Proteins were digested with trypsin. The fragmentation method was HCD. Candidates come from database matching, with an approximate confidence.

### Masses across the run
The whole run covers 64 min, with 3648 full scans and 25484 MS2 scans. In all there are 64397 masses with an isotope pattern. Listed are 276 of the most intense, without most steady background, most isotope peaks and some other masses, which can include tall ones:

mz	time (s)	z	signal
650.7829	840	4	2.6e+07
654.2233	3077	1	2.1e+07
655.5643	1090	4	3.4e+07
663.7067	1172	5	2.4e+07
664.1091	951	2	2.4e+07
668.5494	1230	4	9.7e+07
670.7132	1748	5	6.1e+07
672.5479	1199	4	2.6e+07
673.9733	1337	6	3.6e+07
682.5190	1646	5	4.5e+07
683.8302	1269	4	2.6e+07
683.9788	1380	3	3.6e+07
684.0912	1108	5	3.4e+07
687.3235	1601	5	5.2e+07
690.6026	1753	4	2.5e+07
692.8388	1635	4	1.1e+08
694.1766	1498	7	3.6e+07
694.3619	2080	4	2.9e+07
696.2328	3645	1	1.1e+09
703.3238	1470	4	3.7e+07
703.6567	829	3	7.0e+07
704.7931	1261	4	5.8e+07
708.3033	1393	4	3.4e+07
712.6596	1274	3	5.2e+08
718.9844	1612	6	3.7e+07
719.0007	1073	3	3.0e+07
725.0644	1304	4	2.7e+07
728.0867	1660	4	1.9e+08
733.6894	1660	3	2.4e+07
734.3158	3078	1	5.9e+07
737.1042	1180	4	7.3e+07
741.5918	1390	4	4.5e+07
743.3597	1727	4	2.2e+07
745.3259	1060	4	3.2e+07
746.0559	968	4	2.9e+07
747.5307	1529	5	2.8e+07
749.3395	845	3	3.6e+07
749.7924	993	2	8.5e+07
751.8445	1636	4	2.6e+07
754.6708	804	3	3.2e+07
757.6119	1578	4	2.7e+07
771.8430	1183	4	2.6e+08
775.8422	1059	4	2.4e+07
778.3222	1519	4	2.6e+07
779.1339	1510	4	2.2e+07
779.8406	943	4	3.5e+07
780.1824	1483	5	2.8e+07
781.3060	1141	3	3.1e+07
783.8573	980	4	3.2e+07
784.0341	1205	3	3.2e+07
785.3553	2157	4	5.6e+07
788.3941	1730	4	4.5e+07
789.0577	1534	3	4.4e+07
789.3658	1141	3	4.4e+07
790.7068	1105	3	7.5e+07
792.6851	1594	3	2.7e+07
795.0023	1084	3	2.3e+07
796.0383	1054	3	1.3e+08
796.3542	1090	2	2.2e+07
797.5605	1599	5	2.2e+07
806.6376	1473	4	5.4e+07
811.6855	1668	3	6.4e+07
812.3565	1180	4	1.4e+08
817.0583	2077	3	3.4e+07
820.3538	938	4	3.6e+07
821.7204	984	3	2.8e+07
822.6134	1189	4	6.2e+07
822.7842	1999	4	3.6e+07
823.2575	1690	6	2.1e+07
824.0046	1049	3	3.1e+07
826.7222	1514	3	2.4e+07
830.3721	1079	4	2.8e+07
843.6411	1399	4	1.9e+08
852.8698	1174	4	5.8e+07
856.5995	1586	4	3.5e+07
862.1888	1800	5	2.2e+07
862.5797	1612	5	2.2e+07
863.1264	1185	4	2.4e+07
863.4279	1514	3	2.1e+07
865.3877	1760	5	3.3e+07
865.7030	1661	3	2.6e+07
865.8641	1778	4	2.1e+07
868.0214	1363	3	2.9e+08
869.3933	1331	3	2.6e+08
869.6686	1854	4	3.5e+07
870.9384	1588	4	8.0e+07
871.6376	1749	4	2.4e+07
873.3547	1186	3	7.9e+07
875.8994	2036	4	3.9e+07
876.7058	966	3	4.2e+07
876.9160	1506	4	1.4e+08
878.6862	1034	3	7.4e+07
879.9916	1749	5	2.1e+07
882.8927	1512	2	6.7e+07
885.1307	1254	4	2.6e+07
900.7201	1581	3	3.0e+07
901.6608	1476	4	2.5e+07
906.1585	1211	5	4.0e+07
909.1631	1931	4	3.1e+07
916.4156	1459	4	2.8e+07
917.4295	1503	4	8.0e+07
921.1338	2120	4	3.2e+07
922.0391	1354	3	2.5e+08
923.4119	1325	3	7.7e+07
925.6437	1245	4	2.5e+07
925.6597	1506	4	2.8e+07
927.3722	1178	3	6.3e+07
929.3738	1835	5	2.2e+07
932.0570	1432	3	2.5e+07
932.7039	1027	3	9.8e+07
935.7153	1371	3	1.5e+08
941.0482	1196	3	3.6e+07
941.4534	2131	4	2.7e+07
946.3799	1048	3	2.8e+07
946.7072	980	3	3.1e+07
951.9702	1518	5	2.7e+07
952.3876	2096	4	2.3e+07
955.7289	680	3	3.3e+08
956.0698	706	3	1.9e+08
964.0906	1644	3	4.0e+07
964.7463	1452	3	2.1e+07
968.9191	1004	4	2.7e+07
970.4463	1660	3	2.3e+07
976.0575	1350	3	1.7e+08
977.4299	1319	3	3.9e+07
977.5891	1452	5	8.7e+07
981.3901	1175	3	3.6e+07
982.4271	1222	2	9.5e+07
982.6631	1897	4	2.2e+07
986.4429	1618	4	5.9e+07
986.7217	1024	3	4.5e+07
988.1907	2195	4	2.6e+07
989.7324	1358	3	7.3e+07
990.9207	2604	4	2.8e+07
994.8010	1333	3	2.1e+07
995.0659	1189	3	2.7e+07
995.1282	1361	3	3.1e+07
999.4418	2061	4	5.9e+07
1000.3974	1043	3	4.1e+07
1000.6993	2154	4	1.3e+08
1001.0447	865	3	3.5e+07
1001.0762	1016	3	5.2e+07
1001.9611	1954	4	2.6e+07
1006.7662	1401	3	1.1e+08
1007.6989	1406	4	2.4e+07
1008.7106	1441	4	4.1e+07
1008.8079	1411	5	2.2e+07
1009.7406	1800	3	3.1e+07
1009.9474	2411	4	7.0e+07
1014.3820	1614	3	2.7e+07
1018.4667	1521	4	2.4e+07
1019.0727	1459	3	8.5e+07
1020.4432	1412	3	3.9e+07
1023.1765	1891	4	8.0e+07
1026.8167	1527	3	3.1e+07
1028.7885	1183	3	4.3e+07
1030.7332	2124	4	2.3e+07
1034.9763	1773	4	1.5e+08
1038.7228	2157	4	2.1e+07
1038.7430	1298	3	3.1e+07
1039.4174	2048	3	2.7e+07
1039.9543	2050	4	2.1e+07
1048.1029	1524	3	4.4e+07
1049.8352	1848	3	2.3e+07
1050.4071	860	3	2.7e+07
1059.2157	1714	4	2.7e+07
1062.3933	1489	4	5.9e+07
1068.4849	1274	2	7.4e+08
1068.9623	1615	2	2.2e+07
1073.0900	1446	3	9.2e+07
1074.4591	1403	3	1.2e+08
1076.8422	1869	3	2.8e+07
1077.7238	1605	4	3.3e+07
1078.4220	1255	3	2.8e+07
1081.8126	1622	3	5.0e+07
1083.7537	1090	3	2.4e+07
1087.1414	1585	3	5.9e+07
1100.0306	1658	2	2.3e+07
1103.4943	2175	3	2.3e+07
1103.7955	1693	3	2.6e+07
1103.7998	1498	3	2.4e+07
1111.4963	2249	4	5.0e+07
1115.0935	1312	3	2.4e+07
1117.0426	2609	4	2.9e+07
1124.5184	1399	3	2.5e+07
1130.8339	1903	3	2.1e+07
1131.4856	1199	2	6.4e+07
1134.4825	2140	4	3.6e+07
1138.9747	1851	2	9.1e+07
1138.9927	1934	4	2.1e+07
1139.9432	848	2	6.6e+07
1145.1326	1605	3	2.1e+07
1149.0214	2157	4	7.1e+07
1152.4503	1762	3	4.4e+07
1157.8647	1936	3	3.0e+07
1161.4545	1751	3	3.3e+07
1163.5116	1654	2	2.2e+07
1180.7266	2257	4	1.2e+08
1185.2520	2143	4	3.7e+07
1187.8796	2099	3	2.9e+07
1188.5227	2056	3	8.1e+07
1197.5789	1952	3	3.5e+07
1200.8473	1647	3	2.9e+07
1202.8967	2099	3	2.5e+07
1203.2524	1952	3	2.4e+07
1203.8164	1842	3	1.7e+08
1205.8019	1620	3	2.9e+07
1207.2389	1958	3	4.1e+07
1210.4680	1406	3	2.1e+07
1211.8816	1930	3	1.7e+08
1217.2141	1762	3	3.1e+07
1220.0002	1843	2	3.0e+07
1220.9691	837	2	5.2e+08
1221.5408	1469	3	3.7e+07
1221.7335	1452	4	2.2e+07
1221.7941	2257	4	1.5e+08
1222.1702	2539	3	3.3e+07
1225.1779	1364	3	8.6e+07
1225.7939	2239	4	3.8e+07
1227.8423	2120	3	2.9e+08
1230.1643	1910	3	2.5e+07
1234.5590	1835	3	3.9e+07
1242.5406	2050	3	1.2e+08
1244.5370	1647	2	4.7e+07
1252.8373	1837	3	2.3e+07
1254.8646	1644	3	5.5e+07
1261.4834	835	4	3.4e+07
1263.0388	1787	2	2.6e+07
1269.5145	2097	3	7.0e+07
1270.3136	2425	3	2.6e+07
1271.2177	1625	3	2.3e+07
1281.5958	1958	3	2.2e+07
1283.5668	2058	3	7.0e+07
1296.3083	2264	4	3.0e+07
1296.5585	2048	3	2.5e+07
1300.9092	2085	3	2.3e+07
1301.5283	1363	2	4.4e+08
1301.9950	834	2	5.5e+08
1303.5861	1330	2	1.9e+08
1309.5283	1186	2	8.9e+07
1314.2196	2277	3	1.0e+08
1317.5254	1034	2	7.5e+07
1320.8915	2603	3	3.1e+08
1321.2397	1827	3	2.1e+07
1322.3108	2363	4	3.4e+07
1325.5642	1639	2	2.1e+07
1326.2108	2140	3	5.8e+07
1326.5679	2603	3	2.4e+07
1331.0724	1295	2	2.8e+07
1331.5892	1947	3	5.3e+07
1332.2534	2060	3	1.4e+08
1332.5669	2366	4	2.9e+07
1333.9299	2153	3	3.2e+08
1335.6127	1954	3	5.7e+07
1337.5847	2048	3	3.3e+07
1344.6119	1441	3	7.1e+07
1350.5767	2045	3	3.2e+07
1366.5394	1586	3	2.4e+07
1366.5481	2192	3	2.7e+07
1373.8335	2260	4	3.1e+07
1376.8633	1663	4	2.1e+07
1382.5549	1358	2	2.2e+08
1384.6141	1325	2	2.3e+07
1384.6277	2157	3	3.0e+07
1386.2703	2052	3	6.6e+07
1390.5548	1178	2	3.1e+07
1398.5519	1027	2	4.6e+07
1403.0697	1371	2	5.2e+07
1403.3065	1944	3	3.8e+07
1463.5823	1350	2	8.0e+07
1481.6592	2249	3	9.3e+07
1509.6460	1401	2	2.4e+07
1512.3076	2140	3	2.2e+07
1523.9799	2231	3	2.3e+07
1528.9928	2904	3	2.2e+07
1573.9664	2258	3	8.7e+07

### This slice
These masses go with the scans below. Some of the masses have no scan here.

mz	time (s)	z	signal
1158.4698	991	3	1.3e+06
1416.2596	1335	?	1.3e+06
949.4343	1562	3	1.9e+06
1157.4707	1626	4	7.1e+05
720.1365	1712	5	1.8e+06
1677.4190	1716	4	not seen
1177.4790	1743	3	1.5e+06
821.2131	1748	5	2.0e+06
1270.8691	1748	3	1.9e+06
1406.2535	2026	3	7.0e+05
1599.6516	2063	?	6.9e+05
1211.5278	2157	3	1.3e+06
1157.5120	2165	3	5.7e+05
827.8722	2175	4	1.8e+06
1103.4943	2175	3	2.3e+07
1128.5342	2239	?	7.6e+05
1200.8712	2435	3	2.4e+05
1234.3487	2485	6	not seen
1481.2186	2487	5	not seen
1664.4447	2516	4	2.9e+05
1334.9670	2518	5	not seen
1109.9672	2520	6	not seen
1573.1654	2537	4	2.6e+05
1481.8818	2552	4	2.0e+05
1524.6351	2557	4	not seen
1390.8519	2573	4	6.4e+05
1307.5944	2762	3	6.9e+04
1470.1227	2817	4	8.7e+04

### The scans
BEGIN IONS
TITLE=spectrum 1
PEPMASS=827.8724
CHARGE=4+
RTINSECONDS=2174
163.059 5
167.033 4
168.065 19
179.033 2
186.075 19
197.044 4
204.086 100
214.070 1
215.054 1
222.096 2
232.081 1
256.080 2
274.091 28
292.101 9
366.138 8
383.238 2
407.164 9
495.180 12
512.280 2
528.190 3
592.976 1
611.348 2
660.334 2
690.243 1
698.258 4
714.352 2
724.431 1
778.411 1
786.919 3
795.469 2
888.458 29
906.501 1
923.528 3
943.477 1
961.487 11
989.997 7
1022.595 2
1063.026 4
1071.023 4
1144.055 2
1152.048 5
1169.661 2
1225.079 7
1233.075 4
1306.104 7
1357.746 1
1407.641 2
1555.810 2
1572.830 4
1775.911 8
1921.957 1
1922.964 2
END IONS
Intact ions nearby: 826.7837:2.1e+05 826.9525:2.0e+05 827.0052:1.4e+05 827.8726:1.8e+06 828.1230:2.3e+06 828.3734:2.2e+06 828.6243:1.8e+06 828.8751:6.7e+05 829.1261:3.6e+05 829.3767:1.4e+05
Fragment assignments:
* 383.24 = y(3)
* 512.28 = y(4)
* 611.35 = y(5)
* 724.43 = y(6)
* 795.47 = y(7)
* 923.53 = y(8)
* 1022.60 = y(9)
* 1169.66 = y(10)
* 1357.75 = y(12)
* 906.50 = y(8)-NH3
* 168.07 = HexNAc-2H2O
* 186.08 = HexNAc-H2O
* 204.09 = HexNAc
* 274.09 = NeuAc-H2O
* 292.10 = NeuAc
* 366.14 = HexHexNAc
* 528.19 = Hex2HexNAc
* 660.33 = Y2^3
* 714.35 = Y3^3
* 786.92 = Y0^2
* 888.46 = Y1^2
* 961.49 = Y1+Fuc^2
* 990.00 = Y2^2
* 1063.03 = Y2+Fuc^2
* 1071.02 = Y3^2
* 1152.05 = Y4^2
* 1233.08 = Y5^2
* 1572.83 = Y0
* 1775.91 = Y1
* 1921.96 = Y1+Fuc
* 1922.96 = Y1+Fuc iso1
Best hit: TN[Glycan:HexNAc4Hex3Fuc1NeuAc1]STFVQALVEHVK
How sure: fairly confident, 90%

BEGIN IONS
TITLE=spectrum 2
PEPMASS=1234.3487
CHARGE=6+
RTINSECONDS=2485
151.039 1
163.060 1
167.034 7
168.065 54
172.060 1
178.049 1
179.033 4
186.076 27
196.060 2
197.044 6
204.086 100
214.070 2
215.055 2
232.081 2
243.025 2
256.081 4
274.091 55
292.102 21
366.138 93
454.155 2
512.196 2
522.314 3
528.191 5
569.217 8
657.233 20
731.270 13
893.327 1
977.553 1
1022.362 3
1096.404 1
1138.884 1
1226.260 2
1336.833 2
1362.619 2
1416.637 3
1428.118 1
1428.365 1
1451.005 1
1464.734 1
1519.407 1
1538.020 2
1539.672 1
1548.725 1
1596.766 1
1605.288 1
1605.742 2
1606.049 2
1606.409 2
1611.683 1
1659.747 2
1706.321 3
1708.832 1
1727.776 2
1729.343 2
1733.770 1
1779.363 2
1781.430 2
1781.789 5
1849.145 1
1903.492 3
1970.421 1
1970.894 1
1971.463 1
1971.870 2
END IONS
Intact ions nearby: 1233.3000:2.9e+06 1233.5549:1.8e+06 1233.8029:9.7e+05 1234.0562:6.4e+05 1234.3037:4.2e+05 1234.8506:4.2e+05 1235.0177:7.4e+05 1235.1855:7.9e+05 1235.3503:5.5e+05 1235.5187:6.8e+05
Fragment assignments: none
Best hit: no confident match

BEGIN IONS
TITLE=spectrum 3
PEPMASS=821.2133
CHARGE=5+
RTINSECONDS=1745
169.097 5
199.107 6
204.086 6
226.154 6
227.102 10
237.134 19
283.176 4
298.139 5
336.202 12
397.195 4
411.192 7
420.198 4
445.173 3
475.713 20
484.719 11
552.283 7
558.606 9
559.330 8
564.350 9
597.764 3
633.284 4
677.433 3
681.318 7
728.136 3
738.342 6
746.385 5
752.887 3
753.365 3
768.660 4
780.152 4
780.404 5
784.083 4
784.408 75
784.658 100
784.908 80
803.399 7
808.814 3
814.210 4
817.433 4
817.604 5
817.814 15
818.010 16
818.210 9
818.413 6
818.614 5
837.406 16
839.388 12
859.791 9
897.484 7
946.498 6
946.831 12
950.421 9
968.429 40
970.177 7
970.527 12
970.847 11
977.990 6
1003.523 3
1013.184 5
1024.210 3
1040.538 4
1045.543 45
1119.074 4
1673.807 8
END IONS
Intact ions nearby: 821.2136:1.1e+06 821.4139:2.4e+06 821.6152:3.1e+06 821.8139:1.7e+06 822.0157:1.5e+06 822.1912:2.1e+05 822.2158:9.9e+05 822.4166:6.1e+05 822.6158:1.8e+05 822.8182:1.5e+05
Fragment assignments:
* 559.33 = y(5)
* 803.40 = y(7)
* 753.37 = y(14)^2
* 1673.81 = y(16)
* 837.41 = y(16)^2
* 558.61 = y(16)^3
* 977.99 = y(19)^2
* 1119.07 = y(22)^2
* 746.39 = y(22)^3
* 784.08 = y(23)^3
* 859.79 = y(25)^3
* 897.48 = y(26)^3
* 946.50 = y(27)^3
* 970.18 = y(28)^3
* 1013.18 = y(29)^3
* 1045.54 = y(30)^3
* 237.13 = b(2)
* 336.20 = b(3)
* 681.32 = b(6)
* 738.34 = b(7)
* 839.39 = b(8)
* 420.20 = b(8)^2
* 968.43 = b(9)
* 484.72 = b(9)^2
* 597.76 = b(11)^2
* 633.28 = b(12)^2
* 411.19 = b(8)-H2O^2
* 950.42 = b(9)-H2O
* 475.71 = b(9)-H2O^2
* 817.60 = prec-H2O^5
* 817.81 = prec-NH3^5
* 169.10 = internal-PA
* 199.11 = internal-EP-CO
* 226.15 = internal-PK
* 227.10 = internal-EP
* 283.18 = internal-GPK
* 298.14 = internal-PEA
* 445.17 = internal-PEAM[Oxidation]
* 818.01 = prec-NH3^5 iso1
* 818.21 = prec-NH3^5 iso2
* 818.41 = prec-NH3^5 iso3
* 946.83 = y(27)^3 iso1
Best hit: VHVSEEGTEPEAM[Oxidation]LQVLGPKPALPAGTEDTAKEDAANRK
How sure: confident, 99%

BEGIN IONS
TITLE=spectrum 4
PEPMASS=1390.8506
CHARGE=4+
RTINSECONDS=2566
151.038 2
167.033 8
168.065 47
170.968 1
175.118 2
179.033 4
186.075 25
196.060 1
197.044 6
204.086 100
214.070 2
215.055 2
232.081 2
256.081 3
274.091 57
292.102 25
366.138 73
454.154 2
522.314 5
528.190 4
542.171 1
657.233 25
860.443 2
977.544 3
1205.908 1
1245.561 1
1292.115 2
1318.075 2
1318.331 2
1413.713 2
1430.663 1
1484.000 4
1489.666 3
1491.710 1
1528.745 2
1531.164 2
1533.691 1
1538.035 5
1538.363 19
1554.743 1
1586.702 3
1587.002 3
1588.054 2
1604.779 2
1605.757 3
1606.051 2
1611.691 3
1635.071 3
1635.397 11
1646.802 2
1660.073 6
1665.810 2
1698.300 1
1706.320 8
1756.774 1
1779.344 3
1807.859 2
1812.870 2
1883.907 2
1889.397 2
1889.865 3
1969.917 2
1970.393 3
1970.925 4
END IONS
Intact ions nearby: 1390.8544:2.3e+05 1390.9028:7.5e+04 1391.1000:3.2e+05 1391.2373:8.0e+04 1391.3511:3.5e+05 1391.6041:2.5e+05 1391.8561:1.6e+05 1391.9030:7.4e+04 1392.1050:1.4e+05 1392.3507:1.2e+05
Fragment assignments:
* 175.12 = y(1)
* 522.31 = y(4)
* 977.54 = y(8)
* 1413.71 = y(12)
* 1528.75 = y(13)
* 1665.81 = y(14)
* 1812.87 = y(15)
* 1883.91 = y(16)
* 168.07 = HexNAc-2H2O
* 186.08 = HexNAc-H2O
* 204.09 = HexNAc
* 274.09 = NeuAc-H2O
* 292.10 = NeuAc
* 366.14 = HexHexNAc
* 528.19 = Hex2HexNAc
* 657.23 = HexHexNAcNeuAc
* 1604.78 = Y0^2
* 1706.32 = Y1^2
* 1779.34 = Y1+Fuc^2
* 1807.86 = Y2^2
* 1969.92 = Y4^2
Best hit: IN[Glycan:HexNAc4Hex5Fuc1NeuAc2]GTQIC[Carbamidomethyl]PNDLVAFHDFSSDLENVPHLR as its M+1 isotope
How sure: fairly confident, 90%

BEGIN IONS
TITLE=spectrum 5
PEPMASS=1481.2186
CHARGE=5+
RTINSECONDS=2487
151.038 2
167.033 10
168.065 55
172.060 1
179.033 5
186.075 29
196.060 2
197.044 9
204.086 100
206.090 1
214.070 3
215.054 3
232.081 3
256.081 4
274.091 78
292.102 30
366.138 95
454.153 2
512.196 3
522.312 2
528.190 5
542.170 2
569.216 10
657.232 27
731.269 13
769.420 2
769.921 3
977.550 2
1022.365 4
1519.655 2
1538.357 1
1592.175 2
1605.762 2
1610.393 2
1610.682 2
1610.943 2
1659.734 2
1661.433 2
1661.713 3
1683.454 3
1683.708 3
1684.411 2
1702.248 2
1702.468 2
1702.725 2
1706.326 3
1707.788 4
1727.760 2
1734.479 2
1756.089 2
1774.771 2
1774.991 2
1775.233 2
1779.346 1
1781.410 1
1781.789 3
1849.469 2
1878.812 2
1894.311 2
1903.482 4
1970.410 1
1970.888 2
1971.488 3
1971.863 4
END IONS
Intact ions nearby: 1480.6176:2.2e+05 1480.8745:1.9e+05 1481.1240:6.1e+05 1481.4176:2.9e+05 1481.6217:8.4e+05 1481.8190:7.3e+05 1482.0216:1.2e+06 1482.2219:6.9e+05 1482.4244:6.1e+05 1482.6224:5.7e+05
Fragment assignments: none
Best hit: unknown

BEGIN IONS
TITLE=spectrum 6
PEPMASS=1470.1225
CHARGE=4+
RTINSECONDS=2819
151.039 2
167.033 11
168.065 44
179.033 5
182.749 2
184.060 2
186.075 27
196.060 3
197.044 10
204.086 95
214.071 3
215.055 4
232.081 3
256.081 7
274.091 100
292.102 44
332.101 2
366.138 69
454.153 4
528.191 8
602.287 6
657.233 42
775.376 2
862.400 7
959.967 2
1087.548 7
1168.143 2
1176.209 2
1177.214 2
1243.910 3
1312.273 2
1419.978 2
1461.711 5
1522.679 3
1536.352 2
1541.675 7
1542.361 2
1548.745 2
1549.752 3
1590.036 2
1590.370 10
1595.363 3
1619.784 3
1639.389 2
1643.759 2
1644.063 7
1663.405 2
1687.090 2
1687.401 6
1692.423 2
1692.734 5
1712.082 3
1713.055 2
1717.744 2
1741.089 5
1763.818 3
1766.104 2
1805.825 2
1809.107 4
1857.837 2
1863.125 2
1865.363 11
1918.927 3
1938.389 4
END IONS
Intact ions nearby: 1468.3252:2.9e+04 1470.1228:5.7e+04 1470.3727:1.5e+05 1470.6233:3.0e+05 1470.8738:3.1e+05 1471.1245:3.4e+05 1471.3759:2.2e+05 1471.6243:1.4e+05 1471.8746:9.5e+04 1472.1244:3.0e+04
Fragment assignments:
* 602.29 = y(5)
* 862.40 = y(7)
* 1087.55 = y(9)
* 1461.71 = y(12)
* 1548.75 = y(13)
* 1619.78 = y(14)
* 1918.93 = y(17)
* 959.97 = y(17)^2
* 332.10 = b(3)
* 168.07 = HexNAc-2H2O
* 186.08 = HexNAc-H2O
* 204.09 = HexNAc
* 274.09 = NeuAc-H2O
* 292.10 = NeuAc
* 366.14 = HexHexNAc
* 528.19 = Hex2HexNAc
* 657.23 = HexHexNAcNeuAc
* 1176.21 = Y0^3
* 1243.91 = Y1^3
* 1763.82 = Y0^2
* 1865.36 = Y1^2
* 1938.39 = Y1+Fuc^2
* 1549.75 = y(13) iso1
Best hit: NC[Carbamidomethyl]GVN[Glycan:HexNAc4Hex5Fuc1NeuAc2]C[Carbamidomethyl]SGDVFTALIGEIASPNYPKPYPENSR
How sure: fairly confident, 90%

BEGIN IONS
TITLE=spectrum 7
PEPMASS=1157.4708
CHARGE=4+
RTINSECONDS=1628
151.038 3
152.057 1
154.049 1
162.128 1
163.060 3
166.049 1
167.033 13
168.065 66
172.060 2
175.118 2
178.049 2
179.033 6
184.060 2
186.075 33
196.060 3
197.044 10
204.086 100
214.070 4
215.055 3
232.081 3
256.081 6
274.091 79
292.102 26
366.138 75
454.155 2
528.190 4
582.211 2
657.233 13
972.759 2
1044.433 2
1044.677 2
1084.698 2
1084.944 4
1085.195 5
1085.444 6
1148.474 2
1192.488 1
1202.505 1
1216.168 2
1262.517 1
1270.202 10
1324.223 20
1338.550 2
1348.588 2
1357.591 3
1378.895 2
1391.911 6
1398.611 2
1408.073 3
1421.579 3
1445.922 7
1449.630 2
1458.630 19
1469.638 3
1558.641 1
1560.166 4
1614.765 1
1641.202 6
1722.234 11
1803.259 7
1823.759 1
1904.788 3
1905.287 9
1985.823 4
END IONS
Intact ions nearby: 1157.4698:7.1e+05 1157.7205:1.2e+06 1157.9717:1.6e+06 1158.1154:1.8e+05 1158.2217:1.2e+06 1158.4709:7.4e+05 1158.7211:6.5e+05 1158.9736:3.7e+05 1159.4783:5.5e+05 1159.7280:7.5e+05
Fragment assignments: none
Best hit: unassigned

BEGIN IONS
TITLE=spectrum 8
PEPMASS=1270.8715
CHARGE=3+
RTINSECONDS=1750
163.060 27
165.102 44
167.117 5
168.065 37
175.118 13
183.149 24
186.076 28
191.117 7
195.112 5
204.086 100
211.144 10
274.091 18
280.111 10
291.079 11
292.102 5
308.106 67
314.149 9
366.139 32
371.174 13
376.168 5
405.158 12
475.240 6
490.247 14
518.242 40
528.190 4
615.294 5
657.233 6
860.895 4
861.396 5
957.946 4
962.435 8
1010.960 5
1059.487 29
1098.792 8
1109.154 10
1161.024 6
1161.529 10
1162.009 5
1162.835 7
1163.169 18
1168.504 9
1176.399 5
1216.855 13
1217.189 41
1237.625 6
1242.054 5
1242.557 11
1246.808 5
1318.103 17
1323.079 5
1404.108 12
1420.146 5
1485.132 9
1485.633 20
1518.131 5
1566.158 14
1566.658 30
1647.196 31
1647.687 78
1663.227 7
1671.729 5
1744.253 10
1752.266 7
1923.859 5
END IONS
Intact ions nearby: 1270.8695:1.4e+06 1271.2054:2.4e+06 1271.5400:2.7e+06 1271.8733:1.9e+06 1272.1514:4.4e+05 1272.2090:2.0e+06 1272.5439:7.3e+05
Fragment assignments: none
Best hit: not identified

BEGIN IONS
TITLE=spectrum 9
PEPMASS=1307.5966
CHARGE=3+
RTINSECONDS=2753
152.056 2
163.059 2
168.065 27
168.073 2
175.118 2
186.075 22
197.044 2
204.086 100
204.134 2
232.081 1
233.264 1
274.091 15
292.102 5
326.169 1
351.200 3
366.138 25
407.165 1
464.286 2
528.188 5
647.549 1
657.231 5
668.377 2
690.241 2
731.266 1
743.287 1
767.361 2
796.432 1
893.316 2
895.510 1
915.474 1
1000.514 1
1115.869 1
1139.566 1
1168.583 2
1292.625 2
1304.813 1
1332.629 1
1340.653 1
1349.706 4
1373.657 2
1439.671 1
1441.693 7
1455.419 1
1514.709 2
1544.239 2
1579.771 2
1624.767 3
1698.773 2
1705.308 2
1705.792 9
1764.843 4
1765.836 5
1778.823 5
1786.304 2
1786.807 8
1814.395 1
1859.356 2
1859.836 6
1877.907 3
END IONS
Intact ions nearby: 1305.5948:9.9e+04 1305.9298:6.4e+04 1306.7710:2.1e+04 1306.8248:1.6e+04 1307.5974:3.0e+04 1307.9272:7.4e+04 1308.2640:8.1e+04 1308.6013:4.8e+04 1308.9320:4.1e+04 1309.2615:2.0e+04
Fragment assignments:
* 204.13 = y(2)
* 351.20 = y(3)
* 464.29 = y(4)
* 668.38 = y(6)
* 796.43 = y(7)
* 895.51 = y(8)
* 1139.57 = y(10)
* 1349.71 = y(12)
* 1764.84 = y(16)
* 1877.91 = y(17)
* 915.47 = b(9)
* 168.07 = HexNAc-2H2O
* 186.08 = HexNAc-H2O
* 204.09 = HexNAc
* 366.14 = HexHexNAc
* 528.19 = Hex2HexNAc
* 1441.69 = Y1^2
* 1514.71 = Y1+Fuc^2
* 1705.31 = Y4^2
* 1786.30 = Y5^2
* 326.17 = internal-DPI
* 1765.84 = y(16) iso1
Best hit: GTEVNTTVIGENDPIDEVQGFLFGK, glycosylated (about 1241 Da of glycan, composition uncertain)
How sure: fairly confident, 90%

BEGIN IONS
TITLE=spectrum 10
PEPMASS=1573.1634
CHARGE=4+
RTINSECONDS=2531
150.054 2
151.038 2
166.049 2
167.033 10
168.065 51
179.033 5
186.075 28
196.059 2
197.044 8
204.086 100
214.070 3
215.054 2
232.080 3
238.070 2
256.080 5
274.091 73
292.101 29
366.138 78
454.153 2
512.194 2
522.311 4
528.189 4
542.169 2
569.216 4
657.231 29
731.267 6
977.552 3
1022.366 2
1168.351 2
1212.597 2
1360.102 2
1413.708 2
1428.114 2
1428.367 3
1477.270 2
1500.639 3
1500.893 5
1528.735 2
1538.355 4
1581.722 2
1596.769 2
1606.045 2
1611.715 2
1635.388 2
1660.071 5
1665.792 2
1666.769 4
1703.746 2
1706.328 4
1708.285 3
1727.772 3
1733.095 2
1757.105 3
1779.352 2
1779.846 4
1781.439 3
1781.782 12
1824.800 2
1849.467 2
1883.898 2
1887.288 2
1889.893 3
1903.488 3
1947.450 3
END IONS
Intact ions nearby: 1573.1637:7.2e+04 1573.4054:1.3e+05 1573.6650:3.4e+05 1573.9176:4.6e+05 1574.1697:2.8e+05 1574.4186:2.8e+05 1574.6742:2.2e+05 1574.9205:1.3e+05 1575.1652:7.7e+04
Fragment assignments: none
Best hit: not identified

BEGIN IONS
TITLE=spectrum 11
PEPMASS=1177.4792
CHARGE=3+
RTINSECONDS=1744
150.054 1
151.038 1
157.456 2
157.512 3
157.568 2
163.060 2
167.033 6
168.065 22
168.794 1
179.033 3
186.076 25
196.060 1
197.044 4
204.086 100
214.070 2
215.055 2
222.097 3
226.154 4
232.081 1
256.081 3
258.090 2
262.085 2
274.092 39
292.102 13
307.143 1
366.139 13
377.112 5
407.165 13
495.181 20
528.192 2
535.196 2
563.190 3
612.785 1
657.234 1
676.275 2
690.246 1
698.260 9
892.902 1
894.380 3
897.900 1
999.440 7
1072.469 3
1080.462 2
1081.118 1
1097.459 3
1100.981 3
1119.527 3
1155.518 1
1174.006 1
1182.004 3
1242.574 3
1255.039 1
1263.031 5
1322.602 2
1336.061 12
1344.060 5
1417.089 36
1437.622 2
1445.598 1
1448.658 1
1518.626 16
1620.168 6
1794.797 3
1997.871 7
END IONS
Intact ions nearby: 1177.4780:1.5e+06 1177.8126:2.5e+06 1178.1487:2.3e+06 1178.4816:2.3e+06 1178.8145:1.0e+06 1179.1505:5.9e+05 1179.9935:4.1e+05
Fragment assignments:
* 307.14 = y(2)
* 894.38 = y(8)
* 1119.53 = y(10)
* 262.09 = b(2)
* 377.11 = b(3)
* 563.19 = b(4)
* 676.28 = b(5)
* 535.20 = a(4)
* 168.07 = HexNAc-2H2O
* 186.08 = HexNAc-H2O
* 204.09 = HexNAc
* 274.09 = NeuAc-H2O
* 292.10 = NeuAc
* 366.14 = HexHexNAc
* 528.19 = Hex2HexNAc
* 657.23 = HexHexNAcNeuAc
* 897.90 = Y0^2
* 999.44 = Y1^2
* 1072.47 = Y1+Fuc^2
* 1100.98 = Y2^2
* 1174.01 = Y2+Fuc^2
* 1182.00 = Y3^2
* 1263.03 = Y4^2
* 1344.06 = Y5^2
* 1794.80 = Y0
* 1997.87 = Y1
* 226.15 = internal-PK
Best hit: TC[Carbamidomethyl]DWLPKPN[Glycan:HexNAc4Hex3Fuc1NeuAc1]MSASC[Carbamidomethyl]K
How sure: fairly confident, 90%

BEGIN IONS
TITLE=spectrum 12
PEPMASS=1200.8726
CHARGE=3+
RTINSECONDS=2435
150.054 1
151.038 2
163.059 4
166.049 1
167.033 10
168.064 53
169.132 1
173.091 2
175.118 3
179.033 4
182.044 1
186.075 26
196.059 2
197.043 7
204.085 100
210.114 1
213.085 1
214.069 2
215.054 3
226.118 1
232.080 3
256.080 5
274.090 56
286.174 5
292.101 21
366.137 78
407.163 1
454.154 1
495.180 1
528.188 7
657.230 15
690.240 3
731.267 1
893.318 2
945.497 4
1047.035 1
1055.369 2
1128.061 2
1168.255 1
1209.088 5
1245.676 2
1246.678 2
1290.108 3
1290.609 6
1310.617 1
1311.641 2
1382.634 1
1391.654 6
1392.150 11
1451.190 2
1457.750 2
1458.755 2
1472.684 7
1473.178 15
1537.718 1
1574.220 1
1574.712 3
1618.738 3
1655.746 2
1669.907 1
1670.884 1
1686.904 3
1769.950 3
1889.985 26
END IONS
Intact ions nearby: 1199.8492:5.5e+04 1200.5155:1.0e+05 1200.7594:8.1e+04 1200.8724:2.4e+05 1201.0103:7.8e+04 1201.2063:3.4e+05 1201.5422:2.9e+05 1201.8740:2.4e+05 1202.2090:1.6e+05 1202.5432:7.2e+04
Fragment assignments:
* 175.12 = y(1)
* 173.09 = b(2)
* 286.17 = b(3)
* 168.06 = HexNAc-2H2O
* 186.08 = HexNAc-H2O
* 204.09 = HexNAc
* 274.09 = NeuAc-H2O
* 292.10 = NeuAc
* 366.14 = HexHexNAc
* 528.19 = Hex2HexNAc
* 657.23 = HexHexNAcNeuAc
* 945.50 = Y1^2
* 1047.04 = Y2^2
* 1128.06 = Y3^2
* 1209.09 = Y4^2
* 1290.11 = Y5^2
* 1686.90 = Y0
* 1889.99 = Y1
* 213.09 = internal-PD
* 1290.61 = Y5^2 iso1
Best hit: TALFPDLLAQGN[Glycan:HexNAc4Hex5NeuAc1]ASLR
How sure: fairly confident, 90%

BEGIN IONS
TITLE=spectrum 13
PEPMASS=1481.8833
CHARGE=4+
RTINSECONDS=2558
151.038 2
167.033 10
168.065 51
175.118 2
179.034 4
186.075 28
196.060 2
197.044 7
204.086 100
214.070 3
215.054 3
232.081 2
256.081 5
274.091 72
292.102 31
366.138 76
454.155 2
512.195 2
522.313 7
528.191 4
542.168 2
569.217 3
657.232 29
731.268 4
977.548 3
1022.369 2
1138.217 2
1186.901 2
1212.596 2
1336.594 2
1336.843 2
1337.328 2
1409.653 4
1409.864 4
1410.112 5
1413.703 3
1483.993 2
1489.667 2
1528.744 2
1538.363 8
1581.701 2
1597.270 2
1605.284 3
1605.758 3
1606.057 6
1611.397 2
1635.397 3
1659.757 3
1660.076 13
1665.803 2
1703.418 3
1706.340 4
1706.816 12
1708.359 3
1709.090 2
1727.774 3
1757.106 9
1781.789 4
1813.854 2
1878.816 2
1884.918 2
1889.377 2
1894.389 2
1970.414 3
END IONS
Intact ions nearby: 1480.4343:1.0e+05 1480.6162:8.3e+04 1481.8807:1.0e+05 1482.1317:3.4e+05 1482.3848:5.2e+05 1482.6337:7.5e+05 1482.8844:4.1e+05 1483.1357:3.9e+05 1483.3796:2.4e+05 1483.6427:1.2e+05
Fragment assignments: none
Best hit: unknown

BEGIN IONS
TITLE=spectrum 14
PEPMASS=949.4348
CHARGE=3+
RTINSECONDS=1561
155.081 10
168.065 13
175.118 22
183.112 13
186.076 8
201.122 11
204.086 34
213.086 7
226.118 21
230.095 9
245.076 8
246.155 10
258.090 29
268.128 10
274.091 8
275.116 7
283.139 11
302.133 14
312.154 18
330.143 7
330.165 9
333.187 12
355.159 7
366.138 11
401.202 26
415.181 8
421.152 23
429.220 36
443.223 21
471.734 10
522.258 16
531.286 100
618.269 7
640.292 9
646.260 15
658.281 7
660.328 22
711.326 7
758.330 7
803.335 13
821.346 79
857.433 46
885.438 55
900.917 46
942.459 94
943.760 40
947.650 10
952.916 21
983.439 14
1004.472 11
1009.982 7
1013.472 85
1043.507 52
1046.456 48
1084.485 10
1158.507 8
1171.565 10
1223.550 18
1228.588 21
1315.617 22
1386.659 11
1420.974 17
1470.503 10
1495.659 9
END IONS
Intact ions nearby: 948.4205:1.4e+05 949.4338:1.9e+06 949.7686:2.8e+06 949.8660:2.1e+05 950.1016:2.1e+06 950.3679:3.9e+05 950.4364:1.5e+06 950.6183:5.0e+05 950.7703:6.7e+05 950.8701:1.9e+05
Fragment assignments:
* 175.12 = y(1)
* 246.16 = y(2)
* 333.19 = y(3)
* 531.29 = y(5)
* 660.33 = y(6)
* 885.44 = y(8)
* 443.22 = y(8)^2
* 942.46 = y(9)
* 471.73 = y(9)^2
* 1043.51 = y(10)
* 522.26 = y(10)^2
* 1171.57 = y(11)
* 1228.59 = y(12)
* 1315.62 = y(13)
* 1386.66 = y(14)
* 900.92 = y(18)^2
* 1013.47 = y(21)^2
* 1223.55 = y(24)^2
* 201.12 = b(2)
* 330.17 = b(3)
* 401.20 = b(4)
* 658.28 = b(6)
* 821.35 = b(7)
* 1046.46 = b(10)
* 1004.47 = y(21)-H2O^2
* 183.11 = b(2)-H2O
* 312.15 = b(3)-H2O
* 803.34 = b(7)-H2O
* 943.76 = prec-NH3^3
* 155.08 = internal-PG
* 226.12 = internal-PQ
* 230.10 = internal-PC[Carbamidomethyl]-CO
* 258.09 = internal-PC[Carbamidomethyl]
* 283.14 = internal-GPQ
* 302.13 = internal-TEA
* 355.16 = internal-PQE
* 415.18 = internal-PSTE
* 421.15 = internal-PC[Carbamidomethyl]Y
* 640.29 = internal-PQEPTS
* 646.26 = internal-PC[Carbamidomethyl]YPGA
Best hit: VTEAPC[Carbamidomethyl]YPGAPSTEASGQTGPQEPTSAR
How sure: confident, 99%

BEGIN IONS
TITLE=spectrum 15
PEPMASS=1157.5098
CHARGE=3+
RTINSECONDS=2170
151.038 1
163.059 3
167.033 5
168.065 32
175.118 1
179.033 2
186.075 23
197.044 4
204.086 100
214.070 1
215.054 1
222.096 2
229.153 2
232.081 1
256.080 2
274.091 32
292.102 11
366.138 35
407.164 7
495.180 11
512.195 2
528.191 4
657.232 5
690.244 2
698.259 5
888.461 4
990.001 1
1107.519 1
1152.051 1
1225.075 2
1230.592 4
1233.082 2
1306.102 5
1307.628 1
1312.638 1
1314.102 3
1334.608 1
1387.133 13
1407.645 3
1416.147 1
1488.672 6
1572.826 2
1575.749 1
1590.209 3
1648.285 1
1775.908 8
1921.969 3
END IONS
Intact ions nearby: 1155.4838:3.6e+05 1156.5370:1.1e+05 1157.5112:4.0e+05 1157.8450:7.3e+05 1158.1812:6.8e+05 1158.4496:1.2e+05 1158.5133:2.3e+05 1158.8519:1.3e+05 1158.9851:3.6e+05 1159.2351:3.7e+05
Fragment assignments: none
Best hit: unassigned

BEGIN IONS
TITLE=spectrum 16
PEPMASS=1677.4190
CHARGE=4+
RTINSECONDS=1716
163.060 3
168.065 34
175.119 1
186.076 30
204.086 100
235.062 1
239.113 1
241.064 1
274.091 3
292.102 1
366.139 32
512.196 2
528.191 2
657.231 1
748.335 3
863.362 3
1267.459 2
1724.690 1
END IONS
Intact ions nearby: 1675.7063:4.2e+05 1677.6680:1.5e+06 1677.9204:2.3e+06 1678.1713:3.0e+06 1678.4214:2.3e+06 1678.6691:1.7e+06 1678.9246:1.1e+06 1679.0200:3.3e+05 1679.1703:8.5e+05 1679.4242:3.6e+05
Fragment assignments: none
Best hit: unknown

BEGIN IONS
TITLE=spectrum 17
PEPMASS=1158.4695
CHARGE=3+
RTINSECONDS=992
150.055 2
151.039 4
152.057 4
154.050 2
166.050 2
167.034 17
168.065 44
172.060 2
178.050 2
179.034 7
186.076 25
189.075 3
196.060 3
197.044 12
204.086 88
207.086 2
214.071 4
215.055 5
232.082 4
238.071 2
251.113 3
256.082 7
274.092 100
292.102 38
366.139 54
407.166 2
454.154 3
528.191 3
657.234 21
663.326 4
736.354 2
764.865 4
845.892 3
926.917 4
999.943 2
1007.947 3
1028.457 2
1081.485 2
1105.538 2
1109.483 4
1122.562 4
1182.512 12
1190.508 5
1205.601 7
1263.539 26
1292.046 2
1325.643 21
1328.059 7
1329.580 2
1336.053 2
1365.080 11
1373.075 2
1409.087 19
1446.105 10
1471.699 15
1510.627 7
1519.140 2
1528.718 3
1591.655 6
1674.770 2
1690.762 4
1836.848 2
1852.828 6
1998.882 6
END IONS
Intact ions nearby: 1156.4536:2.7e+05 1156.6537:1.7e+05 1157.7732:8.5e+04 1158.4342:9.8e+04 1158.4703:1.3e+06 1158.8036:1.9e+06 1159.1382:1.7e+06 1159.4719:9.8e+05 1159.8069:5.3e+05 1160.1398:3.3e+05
Fragment assignments: none
Best hit: unassigned

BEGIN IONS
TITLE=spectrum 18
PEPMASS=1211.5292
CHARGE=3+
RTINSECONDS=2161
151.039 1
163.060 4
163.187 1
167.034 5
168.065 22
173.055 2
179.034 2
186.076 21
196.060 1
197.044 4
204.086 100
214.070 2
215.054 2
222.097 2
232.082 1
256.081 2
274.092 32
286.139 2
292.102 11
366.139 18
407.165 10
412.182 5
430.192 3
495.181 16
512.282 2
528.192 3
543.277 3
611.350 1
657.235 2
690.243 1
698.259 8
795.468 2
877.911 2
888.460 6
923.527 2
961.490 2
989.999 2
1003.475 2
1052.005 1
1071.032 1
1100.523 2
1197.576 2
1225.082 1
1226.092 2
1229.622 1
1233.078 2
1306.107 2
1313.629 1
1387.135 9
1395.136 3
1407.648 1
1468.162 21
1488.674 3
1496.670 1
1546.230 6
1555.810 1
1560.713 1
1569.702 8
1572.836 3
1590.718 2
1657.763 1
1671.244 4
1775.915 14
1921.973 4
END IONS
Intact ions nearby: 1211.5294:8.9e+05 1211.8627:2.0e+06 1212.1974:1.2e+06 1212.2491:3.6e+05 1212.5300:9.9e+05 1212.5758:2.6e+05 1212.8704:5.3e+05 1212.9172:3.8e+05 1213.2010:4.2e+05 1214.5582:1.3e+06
Fragment assignments:
* 512.28 = y(4)
* 611.35 = y(5)
* 795.47 = y(7)
* 923.53 = y(8)
* 168.07 = HexNAc-2H2O
* 186.08 = HexNAc-H2O
* 204.09 = HexNAc
* 274.09 = NeuAc-H2O
* 292.10 = NeuAc
* 366.14 = HexHexNAc
* 528.19 = Hex2HexNAc
* 657.24 = HexHexNAcNeuAc
* 888.46 = Y1^2
* 961.49 = Y1+Fuc^2
* 990.00 = Y2^2
* 1071.03 = Y3^2
* 1233.08 = Y5^2
* 1572.84 = Y0
* 1775.92 = Y1
* 1921.97 = Y1+Fuc
Best hit: TN[Glycan:HexNAc4Hex5Fuc1NeuAc1]STFVQALVEHVK
How sure: fairly confident, 90%

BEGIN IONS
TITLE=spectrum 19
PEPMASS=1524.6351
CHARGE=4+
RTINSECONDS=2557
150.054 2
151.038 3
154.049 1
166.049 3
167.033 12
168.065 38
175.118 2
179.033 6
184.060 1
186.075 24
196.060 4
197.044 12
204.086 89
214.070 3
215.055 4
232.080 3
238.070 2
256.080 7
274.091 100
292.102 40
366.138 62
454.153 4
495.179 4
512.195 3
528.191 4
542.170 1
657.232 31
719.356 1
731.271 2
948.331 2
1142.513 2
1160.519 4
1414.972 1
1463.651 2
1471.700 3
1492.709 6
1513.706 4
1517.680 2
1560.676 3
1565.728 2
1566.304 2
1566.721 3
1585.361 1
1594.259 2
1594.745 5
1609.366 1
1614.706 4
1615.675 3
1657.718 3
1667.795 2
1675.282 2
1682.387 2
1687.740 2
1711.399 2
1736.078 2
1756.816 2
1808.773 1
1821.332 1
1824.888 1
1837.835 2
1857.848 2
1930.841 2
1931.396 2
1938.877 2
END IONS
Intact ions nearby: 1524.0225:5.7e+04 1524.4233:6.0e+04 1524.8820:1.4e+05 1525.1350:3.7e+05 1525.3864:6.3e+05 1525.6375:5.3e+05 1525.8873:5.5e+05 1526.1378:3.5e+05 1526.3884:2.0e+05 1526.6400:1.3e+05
Fragment assignments: none
Best hit: unknown

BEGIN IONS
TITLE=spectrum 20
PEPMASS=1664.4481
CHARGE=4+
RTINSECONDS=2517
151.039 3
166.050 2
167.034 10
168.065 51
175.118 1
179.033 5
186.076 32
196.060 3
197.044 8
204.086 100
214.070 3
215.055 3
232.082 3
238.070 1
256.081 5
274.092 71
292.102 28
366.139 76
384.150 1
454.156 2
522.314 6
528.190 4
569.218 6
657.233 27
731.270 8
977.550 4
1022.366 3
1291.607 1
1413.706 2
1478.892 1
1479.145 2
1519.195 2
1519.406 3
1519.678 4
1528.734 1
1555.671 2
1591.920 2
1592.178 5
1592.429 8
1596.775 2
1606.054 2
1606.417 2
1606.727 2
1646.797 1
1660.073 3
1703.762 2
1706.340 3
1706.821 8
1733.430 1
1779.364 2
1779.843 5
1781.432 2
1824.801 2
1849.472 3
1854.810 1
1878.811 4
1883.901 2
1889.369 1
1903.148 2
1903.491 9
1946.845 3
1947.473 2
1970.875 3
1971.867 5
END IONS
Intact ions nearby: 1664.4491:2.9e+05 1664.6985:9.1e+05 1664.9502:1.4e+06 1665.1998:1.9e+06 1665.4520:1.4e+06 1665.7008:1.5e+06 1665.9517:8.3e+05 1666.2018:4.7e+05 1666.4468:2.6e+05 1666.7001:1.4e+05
Fragment assignments: none
Best hit: unidentified

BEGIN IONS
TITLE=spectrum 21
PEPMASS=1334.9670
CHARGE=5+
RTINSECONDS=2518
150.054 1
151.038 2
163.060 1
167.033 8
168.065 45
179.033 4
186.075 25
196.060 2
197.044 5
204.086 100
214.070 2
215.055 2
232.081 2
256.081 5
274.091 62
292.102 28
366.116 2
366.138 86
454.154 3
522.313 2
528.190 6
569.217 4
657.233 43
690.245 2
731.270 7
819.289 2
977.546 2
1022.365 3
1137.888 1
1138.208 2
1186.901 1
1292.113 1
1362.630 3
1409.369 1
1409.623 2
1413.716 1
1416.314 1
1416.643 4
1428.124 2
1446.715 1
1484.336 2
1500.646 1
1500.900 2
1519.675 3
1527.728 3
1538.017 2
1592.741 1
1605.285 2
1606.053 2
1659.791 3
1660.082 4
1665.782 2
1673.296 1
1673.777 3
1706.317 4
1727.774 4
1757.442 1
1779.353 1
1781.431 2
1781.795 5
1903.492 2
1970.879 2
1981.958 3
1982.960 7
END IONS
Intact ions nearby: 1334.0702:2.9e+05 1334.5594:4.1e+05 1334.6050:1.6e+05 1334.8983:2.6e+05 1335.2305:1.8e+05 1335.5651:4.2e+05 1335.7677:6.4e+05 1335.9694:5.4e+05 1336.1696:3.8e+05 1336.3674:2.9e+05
Fragment assignments: none
Best hit: no peptide assigned

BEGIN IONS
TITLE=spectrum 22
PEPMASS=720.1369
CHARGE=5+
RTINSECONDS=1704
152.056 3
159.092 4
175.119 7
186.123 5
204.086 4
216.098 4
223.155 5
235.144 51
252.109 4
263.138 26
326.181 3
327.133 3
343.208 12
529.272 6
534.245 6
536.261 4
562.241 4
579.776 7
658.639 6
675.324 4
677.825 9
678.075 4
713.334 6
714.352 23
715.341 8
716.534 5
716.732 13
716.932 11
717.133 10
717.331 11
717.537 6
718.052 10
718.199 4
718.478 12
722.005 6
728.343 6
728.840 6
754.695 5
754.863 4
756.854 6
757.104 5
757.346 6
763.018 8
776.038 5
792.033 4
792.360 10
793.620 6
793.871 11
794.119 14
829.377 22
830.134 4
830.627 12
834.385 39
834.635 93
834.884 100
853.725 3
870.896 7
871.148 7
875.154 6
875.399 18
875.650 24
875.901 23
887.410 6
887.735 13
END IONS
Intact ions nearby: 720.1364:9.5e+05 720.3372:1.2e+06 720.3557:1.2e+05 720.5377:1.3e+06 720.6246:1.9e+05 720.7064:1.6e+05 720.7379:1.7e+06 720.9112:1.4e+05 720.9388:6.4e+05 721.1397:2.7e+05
Fragment assignments:
* 175.12 = y(1)
* 343.21 = y(3)
* 529.27 = y(5)
* 714.35 = y(7)
* 829.38 = y(8)
* 536.26 = y(11)^2
* 579.78 = y(12)^2
* 763.02 = y(22)^3
* 792.03 = y(23)^3
* 853.73 = y(25)^3
* 887.41 = y(26)^3
* 263.14 = b(2)
* 326.18 = y(3)-NH3
* 235.14 = a(2)
* 716.53 = prec-H2O^5
* 716.73 = prec-NH3^5
* 562.24 = internal-YFNH
* 159.09 = W immonium
* 716.93 = prec-NH3^5 iso1
* 717.13 = prec-NH3^5 iso2
* 717.33 = prec-NH3^5 iso3
Best hit: VYYFNHITNASQWERPSGNSSSGGKN[Deamidated]GQGEPAR
How sure: fairly confident, 90%

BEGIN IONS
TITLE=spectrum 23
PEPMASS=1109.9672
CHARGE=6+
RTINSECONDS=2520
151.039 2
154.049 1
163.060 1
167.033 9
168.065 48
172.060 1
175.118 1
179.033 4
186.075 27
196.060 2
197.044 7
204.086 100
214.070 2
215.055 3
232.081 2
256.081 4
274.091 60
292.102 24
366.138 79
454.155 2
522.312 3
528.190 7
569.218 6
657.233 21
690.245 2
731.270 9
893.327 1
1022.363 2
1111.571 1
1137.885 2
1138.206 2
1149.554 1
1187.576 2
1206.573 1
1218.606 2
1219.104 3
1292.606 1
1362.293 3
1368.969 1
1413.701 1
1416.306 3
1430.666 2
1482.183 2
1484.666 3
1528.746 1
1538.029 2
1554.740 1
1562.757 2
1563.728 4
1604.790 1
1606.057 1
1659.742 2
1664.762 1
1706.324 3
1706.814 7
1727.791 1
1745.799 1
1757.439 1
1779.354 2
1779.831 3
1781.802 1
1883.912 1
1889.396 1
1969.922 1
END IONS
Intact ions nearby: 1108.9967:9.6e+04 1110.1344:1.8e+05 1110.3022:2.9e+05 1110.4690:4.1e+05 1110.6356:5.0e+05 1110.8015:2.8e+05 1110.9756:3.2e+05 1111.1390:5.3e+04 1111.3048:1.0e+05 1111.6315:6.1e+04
Fragment assignments: none
Best hit: no reliable match

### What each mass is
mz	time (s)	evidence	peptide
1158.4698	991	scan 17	unknown
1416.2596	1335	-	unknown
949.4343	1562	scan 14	VTEAPC[Carbamidomethyl]YPGAPSTEASGQTGPQEPTSAR
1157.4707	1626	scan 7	unknown
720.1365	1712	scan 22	VYYFNHITNASQWERPSGNSSSGGKN[Deamidated]GQGEPAR
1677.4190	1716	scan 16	unknown
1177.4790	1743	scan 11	TC[Carbamidomethyl]DWLPKPN[Glycan:HexNAc4Hex3Fuc1NeuAc1]MSASC[Carbamidomethyl]K
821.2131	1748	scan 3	VHVSEEGTEPEAM[Oxidation]LQVLGPKPALPAGTEDTAKEDAANRK
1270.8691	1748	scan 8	unknown
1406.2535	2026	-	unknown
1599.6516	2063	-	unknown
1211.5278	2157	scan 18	TN[Glycan:HexNAc4Hex5Fuc1NeuAc1]STFVQALVEHVK
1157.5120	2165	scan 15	unknown
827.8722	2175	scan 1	TN[Glycan:HexNAc4Hex3Fuc1NeuAc1]STFVQALVEHVK
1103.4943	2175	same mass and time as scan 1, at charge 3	TN[Glycan:HexNAc4Hex3Fuc1NeuAc1]STFVQALVEHVK
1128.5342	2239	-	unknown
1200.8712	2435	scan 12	TALFPDLLAQGN[Glycan:HexNAc4Hex5NeuAc1]ASLR
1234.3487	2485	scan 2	unknown
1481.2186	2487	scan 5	unknown
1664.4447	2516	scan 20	unknown
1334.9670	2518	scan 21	unknown
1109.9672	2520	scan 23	unknown
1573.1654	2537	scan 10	unknown
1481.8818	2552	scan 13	unknown
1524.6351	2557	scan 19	unknown
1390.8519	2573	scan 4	IN[Glycan:HexNAc4Hex5Fuc1NeuAc2]GTQIC[Carbamidomethyl]PNDLVAFHDFSSDLENVPHLR as its M+1 isotope
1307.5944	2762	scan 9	GTEVNTTVIGENDPIDEVQGFLFGK plus an N-glycan near 1241 Da; its composition is open
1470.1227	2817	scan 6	NC[Carbamidomethyl]GVN[Glycan:HexNAc4Hex5Fuc1NeuAc2]C[Carbamidomethyl]SGDVFTALIGEIASPNYPKPYPENSR